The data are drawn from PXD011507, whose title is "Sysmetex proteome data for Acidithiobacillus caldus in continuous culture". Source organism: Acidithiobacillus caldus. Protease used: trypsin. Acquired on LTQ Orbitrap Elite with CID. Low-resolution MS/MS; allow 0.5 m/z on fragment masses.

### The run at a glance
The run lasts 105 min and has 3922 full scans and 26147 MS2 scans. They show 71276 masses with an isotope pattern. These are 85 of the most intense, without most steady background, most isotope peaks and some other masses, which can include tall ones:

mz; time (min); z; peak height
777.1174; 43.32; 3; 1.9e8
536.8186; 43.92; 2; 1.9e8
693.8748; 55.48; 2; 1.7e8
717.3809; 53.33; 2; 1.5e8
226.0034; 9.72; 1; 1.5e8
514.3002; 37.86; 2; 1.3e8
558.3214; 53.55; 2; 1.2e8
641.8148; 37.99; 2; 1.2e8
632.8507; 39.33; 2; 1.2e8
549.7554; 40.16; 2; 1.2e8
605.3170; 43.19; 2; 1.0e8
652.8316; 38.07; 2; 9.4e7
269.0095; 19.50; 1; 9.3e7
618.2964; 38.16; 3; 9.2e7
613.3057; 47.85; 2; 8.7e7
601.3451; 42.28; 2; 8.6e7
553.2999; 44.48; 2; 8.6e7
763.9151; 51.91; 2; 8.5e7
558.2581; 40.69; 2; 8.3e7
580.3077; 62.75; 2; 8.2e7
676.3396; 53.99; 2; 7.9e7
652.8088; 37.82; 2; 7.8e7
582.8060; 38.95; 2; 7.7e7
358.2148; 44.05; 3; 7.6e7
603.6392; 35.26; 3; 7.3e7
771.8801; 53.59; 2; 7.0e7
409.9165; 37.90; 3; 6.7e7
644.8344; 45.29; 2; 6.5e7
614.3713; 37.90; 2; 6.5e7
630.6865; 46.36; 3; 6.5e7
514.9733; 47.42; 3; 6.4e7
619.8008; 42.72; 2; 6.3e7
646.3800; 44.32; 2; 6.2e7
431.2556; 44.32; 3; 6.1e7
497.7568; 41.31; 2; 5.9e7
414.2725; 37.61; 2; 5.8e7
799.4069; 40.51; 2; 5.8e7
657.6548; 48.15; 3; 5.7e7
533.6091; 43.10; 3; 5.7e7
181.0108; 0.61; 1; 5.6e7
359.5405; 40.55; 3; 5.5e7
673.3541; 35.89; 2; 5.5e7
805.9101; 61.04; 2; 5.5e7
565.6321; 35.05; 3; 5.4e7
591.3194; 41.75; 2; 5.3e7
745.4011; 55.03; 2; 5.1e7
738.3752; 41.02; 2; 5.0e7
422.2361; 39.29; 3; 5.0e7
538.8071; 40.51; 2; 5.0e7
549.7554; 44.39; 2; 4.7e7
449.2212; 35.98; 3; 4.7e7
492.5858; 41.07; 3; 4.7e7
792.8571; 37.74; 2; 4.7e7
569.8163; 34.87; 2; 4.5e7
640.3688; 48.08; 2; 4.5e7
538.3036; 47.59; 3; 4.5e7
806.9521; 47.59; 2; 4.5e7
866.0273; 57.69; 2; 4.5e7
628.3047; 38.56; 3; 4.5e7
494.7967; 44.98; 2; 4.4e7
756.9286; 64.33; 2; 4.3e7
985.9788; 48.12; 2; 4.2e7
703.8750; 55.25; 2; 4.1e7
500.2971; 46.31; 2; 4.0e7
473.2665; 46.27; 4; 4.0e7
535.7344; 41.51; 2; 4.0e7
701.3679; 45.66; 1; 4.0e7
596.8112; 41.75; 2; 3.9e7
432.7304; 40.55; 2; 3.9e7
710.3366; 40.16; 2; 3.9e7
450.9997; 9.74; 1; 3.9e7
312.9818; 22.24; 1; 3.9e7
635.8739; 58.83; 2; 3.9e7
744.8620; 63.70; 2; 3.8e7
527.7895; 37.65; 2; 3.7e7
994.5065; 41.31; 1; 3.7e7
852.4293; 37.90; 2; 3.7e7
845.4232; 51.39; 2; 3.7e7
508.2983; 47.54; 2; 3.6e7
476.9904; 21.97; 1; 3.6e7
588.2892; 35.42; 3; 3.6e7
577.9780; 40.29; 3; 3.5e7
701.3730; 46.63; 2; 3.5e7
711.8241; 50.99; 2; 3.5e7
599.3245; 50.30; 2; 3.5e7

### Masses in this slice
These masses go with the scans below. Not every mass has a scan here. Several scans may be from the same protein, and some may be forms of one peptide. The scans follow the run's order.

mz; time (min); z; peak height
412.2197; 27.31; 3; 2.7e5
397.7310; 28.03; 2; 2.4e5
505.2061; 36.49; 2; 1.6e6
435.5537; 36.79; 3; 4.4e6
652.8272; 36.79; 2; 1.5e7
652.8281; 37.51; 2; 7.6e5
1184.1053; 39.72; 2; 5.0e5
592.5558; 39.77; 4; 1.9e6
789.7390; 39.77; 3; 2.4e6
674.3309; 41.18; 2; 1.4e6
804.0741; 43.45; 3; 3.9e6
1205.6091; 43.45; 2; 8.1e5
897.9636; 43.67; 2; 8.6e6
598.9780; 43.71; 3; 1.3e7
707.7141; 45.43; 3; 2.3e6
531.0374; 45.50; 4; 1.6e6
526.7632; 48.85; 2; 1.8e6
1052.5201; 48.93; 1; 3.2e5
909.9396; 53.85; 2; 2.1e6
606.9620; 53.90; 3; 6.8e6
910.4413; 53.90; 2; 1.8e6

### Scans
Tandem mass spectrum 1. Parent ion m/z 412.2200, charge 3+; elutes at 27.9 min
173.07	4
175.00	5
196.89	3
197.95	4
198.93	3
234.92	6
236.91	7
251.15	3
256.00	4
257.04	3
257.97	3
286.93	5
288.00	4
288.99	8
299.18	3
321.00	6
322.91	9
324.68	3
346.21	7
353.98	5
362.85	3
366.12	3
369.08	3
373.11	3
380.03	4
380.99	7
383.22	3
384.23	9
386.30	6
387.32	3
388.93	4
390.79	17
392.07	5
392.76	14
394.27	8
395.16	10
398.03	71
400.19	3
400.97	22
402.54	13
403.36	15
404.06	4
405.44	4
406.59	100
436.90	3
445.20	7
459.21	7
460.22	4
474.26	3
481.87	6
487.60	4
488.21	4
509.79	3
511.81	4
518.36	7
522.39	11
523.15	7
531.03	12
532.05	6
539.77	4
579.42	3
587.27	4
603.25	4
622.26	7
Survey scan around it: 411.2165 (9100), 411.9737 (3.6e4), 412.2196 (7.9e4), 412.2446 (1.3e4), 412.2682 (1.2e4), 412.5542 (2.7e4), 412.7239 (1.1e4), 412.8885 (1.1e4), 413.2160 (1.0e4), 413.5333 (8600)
Fragment matches: no assignments
Potential peptides: none found

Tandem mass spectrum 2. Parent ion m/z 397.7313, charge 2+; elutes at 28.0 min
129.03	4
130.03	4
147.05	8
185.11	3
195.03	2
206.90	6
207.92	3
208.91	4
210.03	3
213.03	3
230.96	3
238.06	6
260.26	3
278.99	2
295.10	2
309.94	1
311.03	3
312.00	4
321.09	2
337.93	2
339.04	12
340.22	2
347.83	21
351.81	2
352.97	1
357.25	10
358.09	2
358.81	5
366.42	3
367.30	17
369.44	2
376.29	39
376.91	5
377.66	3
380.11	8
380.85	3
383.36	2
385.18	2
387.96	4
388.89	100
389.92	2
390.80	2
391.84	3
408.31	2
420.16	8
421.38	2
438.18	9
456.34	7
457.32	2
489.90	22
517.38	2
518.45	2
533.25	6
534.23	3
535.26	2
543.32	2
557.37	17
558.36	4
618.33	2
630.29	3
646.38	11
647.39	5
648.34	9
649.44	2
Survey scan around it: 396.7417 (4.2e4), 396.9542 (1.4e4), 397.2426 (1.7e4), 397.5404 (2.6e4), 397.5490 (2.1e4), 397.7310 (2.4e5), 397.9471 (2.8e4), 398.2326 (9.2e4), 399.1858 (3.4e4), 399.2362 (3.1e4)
Fragment matches: 147.05: y1+; 238.06: b2+; 260.26: y2+; 311.03: a3+; 321.09: b3-H2O+; 339.04: b3+; 347.83: y6++; 357.25: y3+; 358.09: y3+ isotope; 388.89: prec-H2O++; 420.16: b4-H2O+; 438.18: b4+; 456.34: y4+; 457.32: y4+ isotope; 535.26: b5+; 557.37: y5+; 558.36: y5+ isotope; 630.29: b6-H2O+; 648.34: b6+; 649.44: b6+ isotope
Potential peptides: {"(+43.01)-GHTVPLK": "good"}
Source protein: Thiol peroxidase (tpx, A0A1E7YY68)

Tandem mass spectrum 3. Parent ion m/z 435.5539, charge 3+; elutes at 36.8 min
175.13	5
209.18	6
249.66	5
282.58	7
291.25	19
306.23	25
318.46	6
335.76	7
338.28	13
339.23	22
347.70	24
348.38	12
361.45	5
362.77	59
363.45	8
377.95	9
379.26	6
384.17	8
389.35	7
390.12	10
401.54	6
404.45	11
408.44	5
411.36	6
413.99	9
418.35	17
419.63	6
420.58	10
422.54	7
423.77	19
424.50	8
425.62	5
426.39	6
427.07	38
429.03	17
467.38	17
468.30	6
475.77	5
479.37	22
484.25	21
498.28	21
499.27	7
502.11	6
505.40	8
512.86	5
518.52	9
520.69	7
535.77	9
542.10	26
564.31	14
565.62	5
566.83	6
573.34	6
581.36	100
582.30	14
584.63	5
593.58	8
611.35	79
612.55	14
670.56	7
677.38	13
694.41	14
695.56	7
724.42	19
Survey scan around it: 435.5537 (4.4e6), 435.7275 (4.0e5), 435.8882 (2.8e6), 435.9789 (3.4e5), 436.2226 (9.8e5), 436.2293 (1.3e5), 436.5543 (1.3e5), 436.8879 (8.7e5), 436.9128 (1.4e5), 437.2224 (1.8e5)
Fragment matches: 175.13: y1+; 291.25: y4++; 306.23: b5++; 338.28: y2+; 347.70: y5++; 362.77: b6++; 404.45: y6++; 467.38: y3+; 468.30: y3+ isotope; 484.25: b8++; 498.28: b4+; 499.27: b4+ isotope; 564.31: y4-NH3+; 581.36: y4+; 582.30: y4+ isotope; 611.35: b5+; 612.55: b5+ isotope; 677.38: y5-NH3+; 694.41: y5+; 695.56: y5+ isotope; 724.42: b6+
Potential peptides: {"HQTMLINEYR": "firm"}
Source protein: Probable Fe(2+)-trafficking protein (BAE27_08025, A0A1E7YMZ2)

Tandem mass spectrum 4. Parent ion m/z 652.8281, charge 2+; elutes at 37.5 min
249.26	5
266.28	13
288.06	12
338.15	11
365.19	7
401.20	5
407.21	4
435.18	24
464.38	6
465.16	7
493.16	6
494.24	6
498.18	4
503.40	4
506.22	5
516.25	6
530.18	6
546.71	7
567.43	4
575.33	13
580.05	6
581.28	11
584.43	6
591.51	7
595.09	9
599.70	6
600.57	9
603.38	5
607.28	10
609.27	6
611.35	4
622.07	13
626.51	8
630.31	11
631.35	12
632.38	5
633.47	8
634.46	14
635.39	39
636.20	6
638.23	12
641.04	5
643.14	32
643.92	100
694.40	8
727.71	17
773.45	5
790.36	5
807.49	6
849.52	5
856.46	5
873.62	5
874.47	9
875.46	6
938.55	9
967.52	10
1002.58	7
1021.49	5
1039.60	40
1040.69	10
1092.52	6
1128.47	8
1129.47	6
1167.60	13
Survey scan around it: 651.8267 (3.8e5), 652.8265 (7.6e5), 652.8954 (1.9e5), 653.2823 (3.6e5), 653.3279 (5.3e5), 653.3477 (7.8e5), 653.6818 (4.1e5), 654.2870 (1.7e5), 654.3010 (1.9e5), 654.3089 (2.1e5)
The same neutral mass as scan 3, in a different charge state. Recurring here: that scan's b4+, b5+, y2+, y4+ and y5+.
Fragment matches: 249.26: b2-NH3+; 266.28: b2+; 338.15: y2+; 498.18: b4+; 575.33: y9-H2O++; 581.28: y4+; 584.43: y9++; 611.35: b5+; 643.92: prec-H2O++; 694.40: y5+; 790.36: y6-NH3+; 807.49: y6+; 938.55: y7+; 967.52: b8+; 1021.49: y8-H2O+; 1039.60: y8+; 1040.69: y8+ isotope; 1167.60: y9+
Potential peptides: {"HQTMLINEYR": "firm"}
Source protein: Probable Fe(2+)-trafficking protein (BAE27_08025, A0A1E7YMZ2)

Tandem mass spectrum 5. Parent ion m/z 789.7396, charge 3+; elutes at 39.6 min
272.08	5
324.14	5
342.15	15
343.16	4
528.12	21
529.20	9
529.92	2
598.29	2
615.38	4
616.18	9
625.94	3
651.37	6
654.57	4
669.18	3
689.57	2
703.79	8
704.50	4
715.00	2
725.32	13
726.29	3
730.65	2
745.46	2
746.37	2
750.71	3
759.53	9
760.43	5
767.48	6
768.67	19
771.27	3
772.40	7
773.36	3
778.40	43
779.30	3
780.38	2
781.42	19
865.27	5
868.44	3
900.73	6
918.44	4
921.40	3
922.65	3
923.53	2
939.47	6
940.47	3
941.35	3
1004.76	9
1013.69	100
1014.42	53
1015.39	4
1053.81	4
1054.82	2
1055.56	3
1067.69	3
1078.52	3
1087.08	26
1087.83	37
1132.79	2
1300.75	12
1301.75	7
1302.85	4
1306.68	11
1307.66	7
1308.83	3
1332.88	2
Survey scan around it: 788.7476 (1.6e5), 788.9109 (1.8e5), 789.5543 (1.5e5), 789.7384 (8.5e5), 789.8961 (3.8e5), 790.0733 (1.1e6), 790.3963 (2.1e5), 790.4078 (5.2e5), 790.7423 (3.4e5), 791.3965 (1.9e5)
Fragment matches: 324.14: b3-H2O+; 342.15: b3+; 615.38: y5-NH3+; 616.18: b19-H2O+++; 669.18: b14++; 725.32: y21+++ or b15++; 750.71: y14++; 767.48: b8+; 865.27: y17++; 918.44: y8+; 921.40: b10-H2O+; 939.47: b10+; 940.47: b10+ isotope; 1004.76: y20-H2O++; 1013.69: y20++; 1053.81: b21++; 1067.69: b11+; 1087.08: y21++; 1132.79: y10+; 1300.75: y12+; 1301.75: y12+ isotope
Potential peptides: {"GHFPEAGATAKPATLTNAQLEDK": "firm"}
Source protein: Thiol peroxidase (tpx, A0A1E7YY68)

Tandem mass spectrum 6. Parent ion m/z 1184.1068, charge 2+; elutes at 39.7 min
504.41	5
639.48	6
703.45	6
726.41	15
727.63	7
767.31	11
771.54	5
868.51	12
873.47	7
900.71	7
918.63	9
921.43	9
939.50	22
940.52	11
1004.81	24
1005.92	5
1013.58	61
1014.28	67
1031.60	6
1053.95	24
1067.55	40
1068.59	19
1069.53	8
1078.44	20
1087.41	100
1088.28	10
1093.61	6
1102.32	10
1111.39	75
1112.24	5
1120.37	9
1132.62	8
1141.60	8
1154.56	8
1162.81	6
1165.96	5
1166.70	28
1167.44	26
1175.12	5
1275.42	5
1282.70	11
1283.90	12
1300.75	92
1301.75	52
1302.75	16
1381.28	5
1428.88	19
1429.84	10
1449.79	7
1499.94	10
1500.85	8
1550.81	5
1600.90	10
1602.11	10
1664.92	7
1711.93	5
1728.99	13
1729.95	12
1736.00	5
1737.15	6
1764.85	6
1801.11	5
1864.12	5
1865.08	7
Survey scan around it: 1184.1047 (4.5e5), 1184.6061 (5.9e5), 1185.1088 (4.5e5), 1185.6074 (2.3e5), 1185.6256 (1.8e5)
Same neutral mass as scan 5, in a different charge state and at about the same time. Shared peaks include scan 5's b8+, b10+, b11+, y8+, y10+, y12+ and y21++.
Fragment matches: 504.41: y4+; 639.48: b6+; 703.45: y6+; 767.31: b8+; 868.51: b9+; 918.63: y8+; 921.43: b10-H2O+; 939.50: b10+; 940.52: b10+ isotope; 1004.81: y20-H2O++; 1013.58: y20++ or y9-H2O+; 1031.60: y9+; 1067.55: b11+; 1068.59: b11+ isotope; 1087.41: y21++; 1111.39: b22++; 1132.62: y10+; 1175.12: prec-H2O++; 1282.70: y12-H2O+; 1300.75: y12+; 1301.75: y12+ isotope; 1428.88: y13+; 1429.84: y13+ isotope; 1449.79: b15+; 1499.94: y14+; 1500.85: y14+ isotope; 1550.81: b16+; 1600.90: y15+; 1664.92: b17+; 1711.93: y17-NH3+; 1728.99: y17+; 1729.95: y17+ isotope; 1736.00: b18+; 1737.15: b18+ isotope; 1864.12: b19+; 1865.08: b19+ isotope
Potential peptides: {"GHFPEAGATAKPATLTNAQLEDK": "firm"}
Source protein: Thiol peroxidase (tpx, A0A1E7YY68)

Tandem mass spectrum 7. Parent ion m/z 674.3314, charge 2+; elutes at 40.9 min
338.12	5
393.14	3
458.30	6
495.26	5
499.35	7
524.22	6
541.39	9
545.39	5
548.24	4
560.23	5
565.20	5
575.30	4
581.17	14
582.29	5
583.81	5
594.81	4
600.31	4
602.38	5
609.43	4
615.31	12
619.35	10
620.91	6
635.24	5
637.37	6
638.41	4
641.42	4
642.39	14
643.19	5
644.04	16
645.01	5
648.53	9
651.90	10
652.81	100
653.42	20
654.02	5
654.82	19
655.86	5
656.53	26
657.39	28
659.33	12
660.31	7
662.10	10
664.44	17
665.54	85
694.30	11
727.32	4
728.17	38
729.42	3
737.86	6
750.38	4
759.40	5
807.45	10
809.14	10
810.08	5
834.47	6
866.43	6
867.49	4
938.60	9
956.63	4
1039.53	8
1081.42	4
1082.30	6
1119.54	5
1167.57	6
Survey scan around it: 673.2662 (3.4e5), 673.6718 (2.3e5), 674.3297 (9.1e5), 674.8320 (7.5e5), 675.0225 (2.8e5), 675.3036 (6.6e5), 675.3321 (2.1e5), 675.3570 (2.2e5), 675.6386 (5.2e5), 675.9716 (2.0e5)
Relative to scan 4, this peptide measures about 43.01 Da heavier. Shared peaks include that scan's y2+, y4+, y5+, y6+, y7+, y8+ and y9+. Shifted by that mass: that scan's b4+ to 541.39.
Fragment matches: 338.12: y2+; 393.14: b3-NH3+; 524.22: b4-NH3+; 541.39: b4+; 581.17: y4+; 582.29: y4+ isotope; 637.37: b5-NH3+; 665.54: prec-H2O++; 694.30: y5+; 750.38: b6-NH3+; 807.45: y6+; 938.60: y7+; 1039.53: y8+; 1167.57: y9+
Potential peptides: {"(+43.01)-HQTMLINEYR": "good"}
Source protein: Probable Fe(2+)-trafficking protein (BAE27_08025, A0A1E7YMZ2)

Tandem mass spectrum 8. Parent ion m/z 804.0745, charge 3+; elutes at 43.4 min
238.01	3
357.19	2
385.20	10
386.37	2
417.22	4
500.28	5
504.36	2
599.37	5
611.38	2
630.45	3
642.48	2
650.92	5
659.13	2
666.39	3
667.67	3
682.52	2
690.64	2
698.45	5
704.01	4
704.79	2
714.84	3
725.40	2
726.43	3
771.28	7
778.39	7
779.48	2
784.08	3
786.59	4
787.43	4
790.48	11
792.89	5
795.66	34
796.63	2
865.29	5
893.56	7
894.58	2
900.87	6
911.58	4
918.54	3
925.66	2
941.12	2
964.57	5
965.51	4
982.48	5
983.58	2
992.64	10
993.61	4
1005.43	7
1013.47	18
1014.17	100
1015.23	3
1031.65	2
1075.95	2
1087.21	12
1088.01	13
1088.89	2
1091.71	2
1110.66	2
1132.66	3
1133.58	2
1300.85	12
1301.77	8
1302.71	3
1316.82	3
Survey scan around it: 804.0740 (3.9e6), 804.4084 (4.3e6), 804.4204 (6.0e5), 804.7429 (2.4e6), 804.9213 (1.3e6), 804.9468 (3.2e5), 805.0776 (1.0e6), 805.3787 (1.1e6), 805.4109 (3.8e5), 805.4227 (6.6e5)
Relative to scan 6, this peptide measures about 43.00 Da heavier. Recurring here: that scan's y8+, y12+ and y21++. Moved by the same mass: that scan's b9+ to 911.58, b10+ to 982.48, b11+ to 1110.66.
Fragment matches: 238.01: b2+; 357.19: a3+; 385.20: b3+; 386.37: b3+ isotope; 611.38: b5+; 650.92: y12++; 714.84: y13++; 865.29: y17++; 911.58: b9+; 918.54: y8+; 982.48: b10+; 983.58: b10+ isotope; 1013.47: y20++ or y9-H2O+; 1087.21: y21++; 1110.66: b11+; 1300.85: y12+; 1301.77: y12+ isotope
Potential peptides: {"(+43.01)-GHFPEAGATAKPATLTNAQLEDK": "good"}
Source protein: Thiol peroxidase (tpx, A0A1E7YY68)

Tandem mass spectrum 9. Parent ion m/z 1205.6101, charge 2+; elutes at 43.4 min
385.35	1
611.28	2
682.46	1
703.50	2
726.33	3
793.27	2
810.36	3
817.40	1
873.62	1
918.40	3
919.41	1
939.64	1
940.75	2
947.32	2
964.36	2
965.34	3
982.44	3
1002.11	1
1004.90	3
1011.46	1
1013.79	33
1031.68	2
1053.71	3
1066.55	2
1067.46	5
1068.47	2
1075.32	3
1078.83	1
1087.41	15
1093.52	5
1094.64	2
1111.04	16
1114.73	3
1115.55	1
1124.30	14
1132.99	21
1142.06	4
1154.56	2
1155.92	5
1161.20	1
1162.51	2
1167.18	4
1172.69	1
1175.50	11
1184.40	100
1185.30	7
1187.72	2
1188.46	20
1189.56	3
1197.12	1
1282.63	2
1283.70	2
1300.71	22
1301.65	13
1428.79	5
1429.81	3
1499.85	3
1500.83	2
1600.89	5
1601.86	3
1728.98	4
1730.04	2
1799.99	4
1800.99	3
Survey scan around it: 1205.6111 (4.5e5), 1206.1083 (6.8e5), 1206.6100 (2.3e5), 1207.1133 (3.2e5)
Same neutral mass as scan 8, in a different charge state and at about the same time. Recurring here: scan 8's b5+, b10+, y8+, y12+ and y21++.
Fragment matches: 611.28: b5+; 810.36: b8+; 817.40: y7+; 918.40: y8+; 919.41: y8+ isotope; 964.36: b10-H2O+; 982.44: b10+; 1013.79: y20++; 1087.41: y21++; 1093.52: b11-NH3+; 1094.64: b11-NH3+ isotope; 1114.73: y10-H2O+; 1132.99: b22++; 1155.92: y22++; 1300.71: y12+; 1301.65: y12+ isotope; 1428.79: y13+; 1429.81: y13+ isotope; 1499.85: y14+; 1500.83: y14+ isotope; 1600.89: y15+; 1601.86: y15+ isotope; 1728.98: y17+; 1730.04: y17+ isotope; 1799.99: y18+; 1800.99: y18+ isotope
Potential peptides: {"(+43.01)-GHFPEAGATAKPATLTNAQLEDK": "good"}
Source protein: Thiol peroxidase (tpx, A0A1E7YY68)

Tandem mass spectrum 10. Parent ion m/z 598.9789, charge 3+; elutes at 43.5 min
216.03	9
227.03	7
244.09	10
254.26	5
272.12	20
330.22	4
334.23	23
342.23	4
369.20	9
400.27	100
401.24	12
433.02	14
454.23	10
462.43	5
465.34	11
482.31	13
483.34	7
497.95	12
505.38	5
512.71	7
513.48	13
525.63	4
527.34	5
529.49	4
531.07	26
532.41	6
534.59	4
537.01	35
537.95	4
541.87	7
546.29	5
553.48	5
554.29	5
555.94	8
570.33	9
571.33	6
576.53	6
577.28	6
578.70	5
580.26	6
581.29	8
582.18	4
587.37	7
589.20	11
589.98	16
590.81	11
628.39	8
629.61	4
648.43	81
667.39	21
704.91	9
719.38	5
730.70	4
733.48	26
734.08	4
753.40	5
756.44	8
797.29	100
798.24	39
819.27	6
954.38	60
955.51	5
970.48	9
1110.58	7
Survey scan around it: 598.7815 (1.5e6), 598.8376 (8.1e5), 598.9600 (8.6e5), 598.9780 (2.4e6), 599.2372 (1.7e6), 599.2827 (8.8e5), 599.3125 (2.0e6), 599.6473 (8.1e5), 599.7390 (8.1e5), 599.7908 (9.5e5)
Fragment matches: 330.22: b3+; 334.23: y7++; 369.20: b4-H2O+; 482.31: b5-H2O+; 512.71: y10++; 555.94: b10-H2O++ or y16+++; 570.33: y6+; 648.43: y12++; 667.39: y7+; 704.91: y13++; 733.48: y14++; 753.40: b7-H2O+; 1110.58: b10-H2O+
Potential peptides: {"EAEGLDRPPYPGPLGAR": "firm"}
Source protein: Probable Fe(2+)-trafficking protein (BAE27_08025, A0A1E7YMZ2)

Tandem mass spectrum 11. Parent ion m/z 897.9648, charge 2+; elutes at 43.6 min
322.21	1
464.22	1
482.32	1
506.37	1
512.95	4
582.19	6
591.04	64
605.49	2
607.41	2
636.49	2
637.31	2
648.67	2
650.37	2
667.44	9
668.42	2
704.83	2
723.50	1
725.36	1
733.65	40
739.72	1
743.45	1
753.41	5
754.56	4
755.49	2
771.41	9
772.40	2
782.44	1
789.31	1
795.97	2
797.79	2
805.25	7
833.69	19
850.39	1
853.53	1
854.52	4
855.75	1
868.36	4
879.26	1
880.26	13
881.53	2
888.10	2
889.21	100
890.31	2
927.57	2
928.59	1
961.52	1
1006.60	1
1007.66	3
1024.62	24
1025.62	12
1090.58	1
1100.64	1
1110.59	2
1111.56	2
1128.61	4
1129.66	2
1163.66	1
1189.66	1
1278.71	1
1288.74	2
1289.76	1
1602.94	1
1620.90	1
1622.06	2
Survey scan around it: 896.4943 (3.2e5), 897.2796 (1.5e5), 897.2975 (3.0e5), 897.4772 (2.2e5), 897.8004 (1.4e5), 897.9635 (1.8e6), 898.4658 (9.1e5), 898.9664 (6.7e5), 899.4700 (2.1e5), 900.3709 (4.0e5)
The same neutral mass as scan 10, in a different charge state and at about the same time. Shared peaks include that scan's y7+, y10++ and y14++.
Fragment matches: 512.95: y10++; 591.04: y11++; 667.44: y7+; 668.42: y7+ isotope; 733.65: y14++; 753.41: b7-H2O+; 771.41: b7+; 772.40: b7+ isotope; 833.69: y16++; 868.36: b8+; 889.21: prec-H2O++; 927.57: y9+; 928.59: y9+ isotope; 1007.66: y10-NH3+; 1024.62: y10+; 1025.62: y10+ isotope; 1110.59: b10-H2O+; 1128.61: b10+; 1129.66: b10+ isotope
Potential peptides: {"EAEGLDRPPYPGPLGAR": "firm"}
Source protein: Probable Fe(2+)-trafficking protein (BAE27_08025, A0A1E7YMZ2)

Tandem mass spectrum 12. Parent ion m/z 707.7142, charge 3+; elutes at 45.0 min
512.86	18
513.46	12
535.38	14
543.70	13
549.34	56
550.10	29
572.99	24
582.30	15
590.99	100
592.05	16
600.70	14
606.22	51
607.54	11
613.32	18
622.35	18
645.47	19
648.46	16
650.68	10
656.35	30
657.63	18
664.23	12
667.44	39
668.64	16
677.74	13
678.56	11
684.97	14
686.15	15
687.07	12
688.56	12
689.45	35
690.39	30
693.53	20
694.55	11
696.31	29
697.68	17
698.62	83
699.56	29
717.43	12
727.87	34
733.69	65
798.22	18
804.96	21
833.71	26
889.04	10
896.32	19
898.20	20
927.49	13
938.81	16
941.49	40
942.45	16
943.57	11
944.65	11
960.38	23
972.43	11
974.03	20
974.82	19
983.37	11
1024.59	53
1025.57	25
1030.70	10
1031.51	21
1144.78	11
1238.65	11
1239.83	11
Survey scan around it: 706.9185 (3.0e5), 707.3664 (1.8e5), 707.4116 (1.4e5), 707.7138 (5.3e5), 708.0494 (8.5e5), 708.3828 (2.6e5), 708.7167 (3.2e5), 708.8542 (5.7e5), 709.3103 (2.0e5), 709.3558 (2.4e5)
Against scan 11, this peptide measures about 326.21 Da heavier. Shared peaks include scan 11's y7+, y9+, y10+, y10++, y11++, y14++ and y16++.
Fragment matches: 512.86: y10++; 513.46: y5+; 549.34: b10++; 590.99: y11++; 648.46: y12++; 656.35: b6+; 667.44: y7+; 727.87: b13++; 733.69: y14++; 798.22: y15++; 804.96: b15++; 833.71: y16++; 898.20: y17++; 927.49: y9+; 938.81: b18++; 941.49: b9+; 942.45: b9+ isotope; 974.03: b19++; 1024.59: y10+; 1025.57: y10+ isotope
Potential peptides: {"LGREAEGLDRPPYPGPLGAR": "firm"}
Source protein: Probable Fe(2+)-trafficking protein (BAE27_08025, A0A1E7YMZ2)

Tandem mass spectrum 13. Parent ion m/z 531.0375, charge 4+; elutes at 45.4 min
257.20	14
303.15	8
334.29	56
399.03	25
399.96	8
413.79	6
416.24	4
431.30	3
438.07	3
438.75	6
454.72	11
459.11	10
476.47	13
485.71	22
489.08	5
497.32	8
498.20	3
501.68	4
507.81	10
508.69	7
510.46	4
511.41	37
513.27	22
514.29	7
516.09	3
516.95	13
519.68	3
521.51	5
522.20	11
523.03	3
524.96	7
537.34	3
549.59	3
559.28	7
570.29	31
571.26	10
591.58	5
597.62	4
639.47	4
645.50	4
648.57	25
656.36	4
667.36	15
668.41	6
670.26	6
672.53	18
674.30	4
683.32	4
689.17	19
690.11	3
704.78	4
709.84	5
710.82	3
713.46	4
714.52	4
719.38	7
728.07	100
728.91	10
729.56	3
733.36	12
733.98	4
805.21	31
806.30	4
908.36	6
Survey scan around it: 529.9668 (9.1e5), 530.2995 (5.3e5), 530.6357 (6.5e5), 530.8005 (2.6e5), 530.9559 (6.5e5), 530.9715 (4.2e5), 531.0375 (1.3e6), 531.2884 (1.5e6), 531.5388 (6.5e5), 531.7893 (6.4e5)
Same neutral mass as scan 12, in a different charge state and at about the same time. Recurring here: scan 12's b6+, b13++, b15++, y5+, y7+, y12++ and y14++.
Fragment matches: 257.20: y5++; 303.15: y3+; 334.29: y7++; 399.03: b11+++ or y4-NH3+; 416.24: y4+; 485.71: b13+++; 513.27: y5+; 514.29: y5+ isotope; 570.29: y6+; 571.26: y6+ isotope; 648.57: y12++; 656.36: b6+; 667.36: y7+; 668.41: y7+ isotope; 713.46: b7+; 728.07: b13++; 733.36: y14++; 805.21: b15++
Potential peptides: {"LGREAEGLDRPPYPGPLGAR": "firm"}
Source protein: Probable Fe(2+)-trafficking protein (BAE27_08025, A0A1E7YMZ2)

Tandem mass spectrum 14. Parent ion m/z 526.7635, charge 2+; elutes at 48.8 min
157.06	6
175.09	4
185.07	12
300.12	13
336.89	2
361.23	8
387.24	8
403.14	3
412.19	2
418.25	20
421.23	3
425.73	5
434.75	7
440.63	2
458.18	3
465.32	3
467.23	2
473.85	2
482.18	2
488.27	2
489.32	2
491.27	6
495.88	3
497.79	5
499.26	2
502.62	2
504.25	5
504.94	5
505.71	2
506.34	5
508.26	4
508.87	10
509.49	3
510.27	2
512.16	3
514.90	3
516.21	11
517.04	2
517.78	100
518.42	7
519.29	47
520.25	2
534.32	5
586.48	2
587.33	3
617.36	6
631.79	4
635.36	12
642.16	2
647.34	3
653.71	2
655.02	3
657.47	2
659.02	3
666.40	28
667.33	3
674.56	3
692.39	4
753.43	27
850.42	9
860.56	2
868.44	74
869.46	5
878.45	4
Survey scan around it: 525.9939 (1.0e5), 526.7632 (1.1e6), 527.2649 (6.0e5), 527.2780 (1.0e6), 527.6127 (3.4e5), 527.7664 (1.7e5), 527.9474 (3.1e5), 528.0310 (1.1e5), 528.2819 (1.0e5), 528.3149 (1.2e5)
Fragment matches: 175.09: y1+; 185.07: b2+; 300.12: b3+; 361.23: y2+; 387.24: b4+; 418.25: y3+; 434.75: y7++; 491.27: y8++; 506.34: a5+; 516.21: b5-H2O+; 517.04: b5-H2O+ isotope; 517.78: prec-H2O++; 519.29: y4+; 520.25: y4+ isotope; 534.32: b5+; 617.36: b6-H2O+; 635.36: b6+; 666.40: y5+; 667.33: y5+ isotope; 692.39: b7+; 753.43: y6+; 850.42: y7-H2O+ or a8+; 868.44: y7+; 869.46: y7+ isotope; 878.45: b8+
Potential peptides: {"ALDSFTGWR": "firm"}
Source protein: Thiol peroxidase (tpx, A0A1E7YY68)

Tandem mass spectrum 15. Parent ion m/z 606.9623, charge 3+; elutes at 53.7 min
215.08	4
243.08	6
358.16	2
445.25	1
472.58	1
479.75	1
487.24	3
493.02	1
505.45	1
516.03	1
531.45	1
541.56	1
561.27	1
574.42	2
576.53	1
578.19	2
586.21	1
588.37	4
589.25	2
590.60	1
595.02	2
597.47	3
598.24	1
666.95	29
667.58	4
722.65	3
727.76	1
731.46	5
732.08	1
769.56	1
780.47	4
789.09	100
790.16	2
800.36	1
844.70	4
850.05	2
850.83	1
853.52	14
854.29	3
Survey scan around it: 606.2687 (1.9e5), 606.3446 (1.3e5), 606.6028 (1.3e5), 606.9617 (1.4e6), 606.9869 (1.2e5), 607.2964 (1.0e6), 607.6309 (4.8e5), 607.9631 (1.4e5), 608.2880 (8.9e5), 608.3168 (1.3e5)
Fragment matches: 215.08: a2+; 243.08: b2+; 358.16: b3+; 487.24: b4+; 666.95: y12++; 731.46: y13++; 789.09: y14++; 853.52: y15++
Potential peptides: {"IEDEPNYEAALAHLPH": "firm"}
Source protein: Thiol peroxidase (tpx, A0A1E7YY68)

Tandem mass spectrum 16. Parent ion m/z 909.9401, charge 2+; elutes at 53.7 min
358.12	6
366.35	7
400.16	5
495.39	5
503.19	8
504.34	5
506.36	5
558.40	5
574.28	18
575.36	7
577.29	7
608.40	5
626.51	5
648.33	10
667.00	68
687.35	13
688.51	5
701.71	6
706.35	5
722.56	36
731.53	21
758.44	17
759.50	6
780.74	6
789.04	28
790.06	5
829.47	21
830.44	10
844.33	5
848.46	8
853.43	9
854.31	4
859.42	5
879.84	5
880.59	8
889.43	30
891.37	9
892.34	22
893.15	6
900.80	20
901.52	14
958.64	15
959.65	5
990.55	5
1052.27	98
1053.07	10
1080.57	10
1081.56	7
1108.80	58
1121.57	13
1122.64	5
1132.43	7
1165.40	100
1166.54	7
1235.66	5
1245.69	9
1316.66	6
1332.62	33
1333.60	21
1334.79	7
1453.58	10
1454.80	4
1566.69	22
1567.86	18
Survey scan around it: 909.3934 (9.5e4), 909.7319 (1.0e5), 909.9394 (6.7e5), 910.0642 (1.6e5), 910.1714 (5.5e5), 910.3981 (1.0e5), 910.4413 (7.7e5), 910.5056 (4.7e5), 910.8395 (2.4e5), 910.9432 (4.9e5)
The same neutral mass as scan 15, at another charge and at about the same time. Recurring here: scan 15's b3+, y12++, y13++, y14++ and y15++.
Fragment matches: 358.12: b3+; 366.35: y3+; 503.19: y4+; 574.28: y5+; 575.36: y5+ isotope; 667.00: y12++; 687.35: y6+; 688.51: y6+ isotope; 722.56: y13-H2O++; 731.53: y13++; 758.44: y7+; 759.50: y7+ isotope; 789.04: y14++; 829.47: y8+; 830.44: y8+ isotope; 844.33: b7-NH3+; 853.43: y15++; 900.80: prec-H2O++; 958.64: y9+; 959.65: y9+ isotope; 1121.57: y10+; 1122.64: y10+ isotope; 1132.43: b10+; 1235.66: y11+; 1245.69: b11+; 1316.66: b12+; 1332.62: y12+; 1333.60: y12+ isotope; 1453.58: b13+; 1566.69: b14+; 1567.86: b14+ isotope
Potential peptides: {"IEDEPNYEAALAHLPH": "firm"}
Source protein: Thiol peroxidase (tpx, A0A1E7YY68)

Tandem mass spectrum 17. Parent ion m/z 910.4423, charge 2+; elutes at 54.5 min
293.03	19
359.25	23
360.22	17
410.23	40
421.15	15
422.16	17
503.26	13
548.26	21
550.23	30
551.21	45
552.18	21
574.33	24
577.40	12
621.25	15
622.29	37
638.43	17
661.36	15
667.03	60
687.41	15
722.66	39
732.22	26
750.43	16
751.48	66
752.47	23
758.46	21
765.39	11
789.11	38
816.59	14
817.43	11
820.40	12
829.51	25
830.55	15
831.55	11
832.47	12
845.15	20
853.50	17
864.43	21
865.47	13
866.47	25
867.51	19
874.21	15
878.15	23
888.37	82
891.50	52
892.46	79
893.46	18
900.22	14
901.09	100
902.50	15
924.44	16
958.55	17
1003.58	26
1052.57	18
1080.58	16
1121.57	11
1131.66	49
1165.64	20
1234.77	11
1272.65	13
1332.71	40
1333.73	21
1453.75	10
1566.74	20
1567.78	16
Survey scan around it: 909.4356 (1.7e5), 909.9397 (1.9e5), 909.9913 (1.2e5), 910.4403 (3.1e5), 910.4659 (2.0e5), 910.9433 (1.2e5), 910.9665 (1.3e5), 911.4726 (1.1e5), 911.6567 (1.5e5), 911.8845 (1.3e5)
Fragment matches: 503.26: y4+; 574.33: y5+; 667.03: y12++; 687.41: y6+; 758.46: y7+; 789.11: y14++; 829.51: y8+; 830.55: y8+ isotope; 853.50: y15++; 901.09: prec-H2O++; 958.55: y9+; 1121.57: y10+; 1332.71: y12+; 1333.73: y12+ isotope; 1453.75: b13+; 1566.74: b14+; 1567.78: b14+ isotope
Potential peptides: {"IEDEPNYEAALAHLPH at M+1": "firm"}
Source protein: Thiol peroxidase (tpx, A0A1E7YY68)

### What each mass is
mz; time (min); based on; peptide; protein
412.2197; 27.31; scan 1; unlabelled; -
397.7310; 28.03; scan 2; (+43.01)-GHTVPLK; tpx
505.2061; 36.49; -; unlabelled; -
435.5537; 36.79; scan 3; HQTMLINEYR; Probable Fe(2+)-trafficking protein (A0A1E7YMZ2)
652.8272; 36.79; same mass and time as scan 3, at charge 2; HQTMLINEYR; Probable Fe(2+)-trafficking protein (A0A1E7YMZ2)
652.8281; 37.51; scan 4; HQTMLINEYR; Probable Fe(2+)-trafficking protein (A0A1E7YMZ2)
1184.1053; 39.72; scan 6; GHFPEAGATAKPATLTNAQLEDK; tpx
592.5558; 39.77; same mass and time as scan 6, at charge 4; GHFPEAGATAKPATLTNAQLEDK; tpx
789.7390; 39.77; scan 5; GHFPEAGATAKPATLTNAQLEDK; tpx
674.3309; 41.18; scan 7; (+43.01)-HQTMLINEYR; Probable Fe(2+)-trafficking protein (A0A1E7YMZ2)
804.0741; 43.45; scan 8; (+43.01)-GHFPEAGATAKPATLTNAQLEDK; tpx
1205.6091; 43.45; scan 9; (+43.01)-GHFPEAGATAKPATLTNAQLEDK; tpx
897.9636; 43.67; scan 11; EAEGLDRPPYPGPLGAR; Probable Fe(2+)-trafficking protein (A0A1E7YMZ2)
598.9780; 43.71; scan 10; EAEGLDRPPYPGPLGAR; Probable Fe(2+)-trafficking protein (A0A1E7YMZ2)
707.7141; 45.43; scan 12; LGREAEGLDRPPYPGPLGAR; Probable Fe(2+)-trafficking protein (A0A1E7YMZ2)
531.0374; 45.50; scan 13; LGREAEGLDRPPYPGPLGAR; Probable Fe(2+)-trafficking protein (A0A1E7YMZ2)
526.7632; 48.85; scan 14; ALDSFTGWR; tpx
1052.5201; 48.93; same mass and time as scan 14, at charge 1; ALDSFTGWR; tpx
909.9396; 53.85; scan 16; IEDEPNYEAALAHLPH; tpx
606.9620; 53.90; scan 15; IEDEPNYEAALAHLPH; tpx
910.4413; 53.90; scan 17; IEDEPNYEAALAHLPH at M+1; tpx

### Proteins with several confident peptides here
- Scans 2, 5, 6, 8, 9, 14, 15, 16 and 17: 4 peptides of Thiol peroxidase (tpx, A0A1E7YY68). These scans cover residues 7-45 and 150-165 of its 165 residues.
- Scans 3, 4, 7, 10, 11, 12 and 13: 3 peptides of Probable Fe(2+)-trafficking protein (BAE27_08025, A0A1E7YMZ2). These scans cover residues 10-29 and 45-54 of its 90 residues.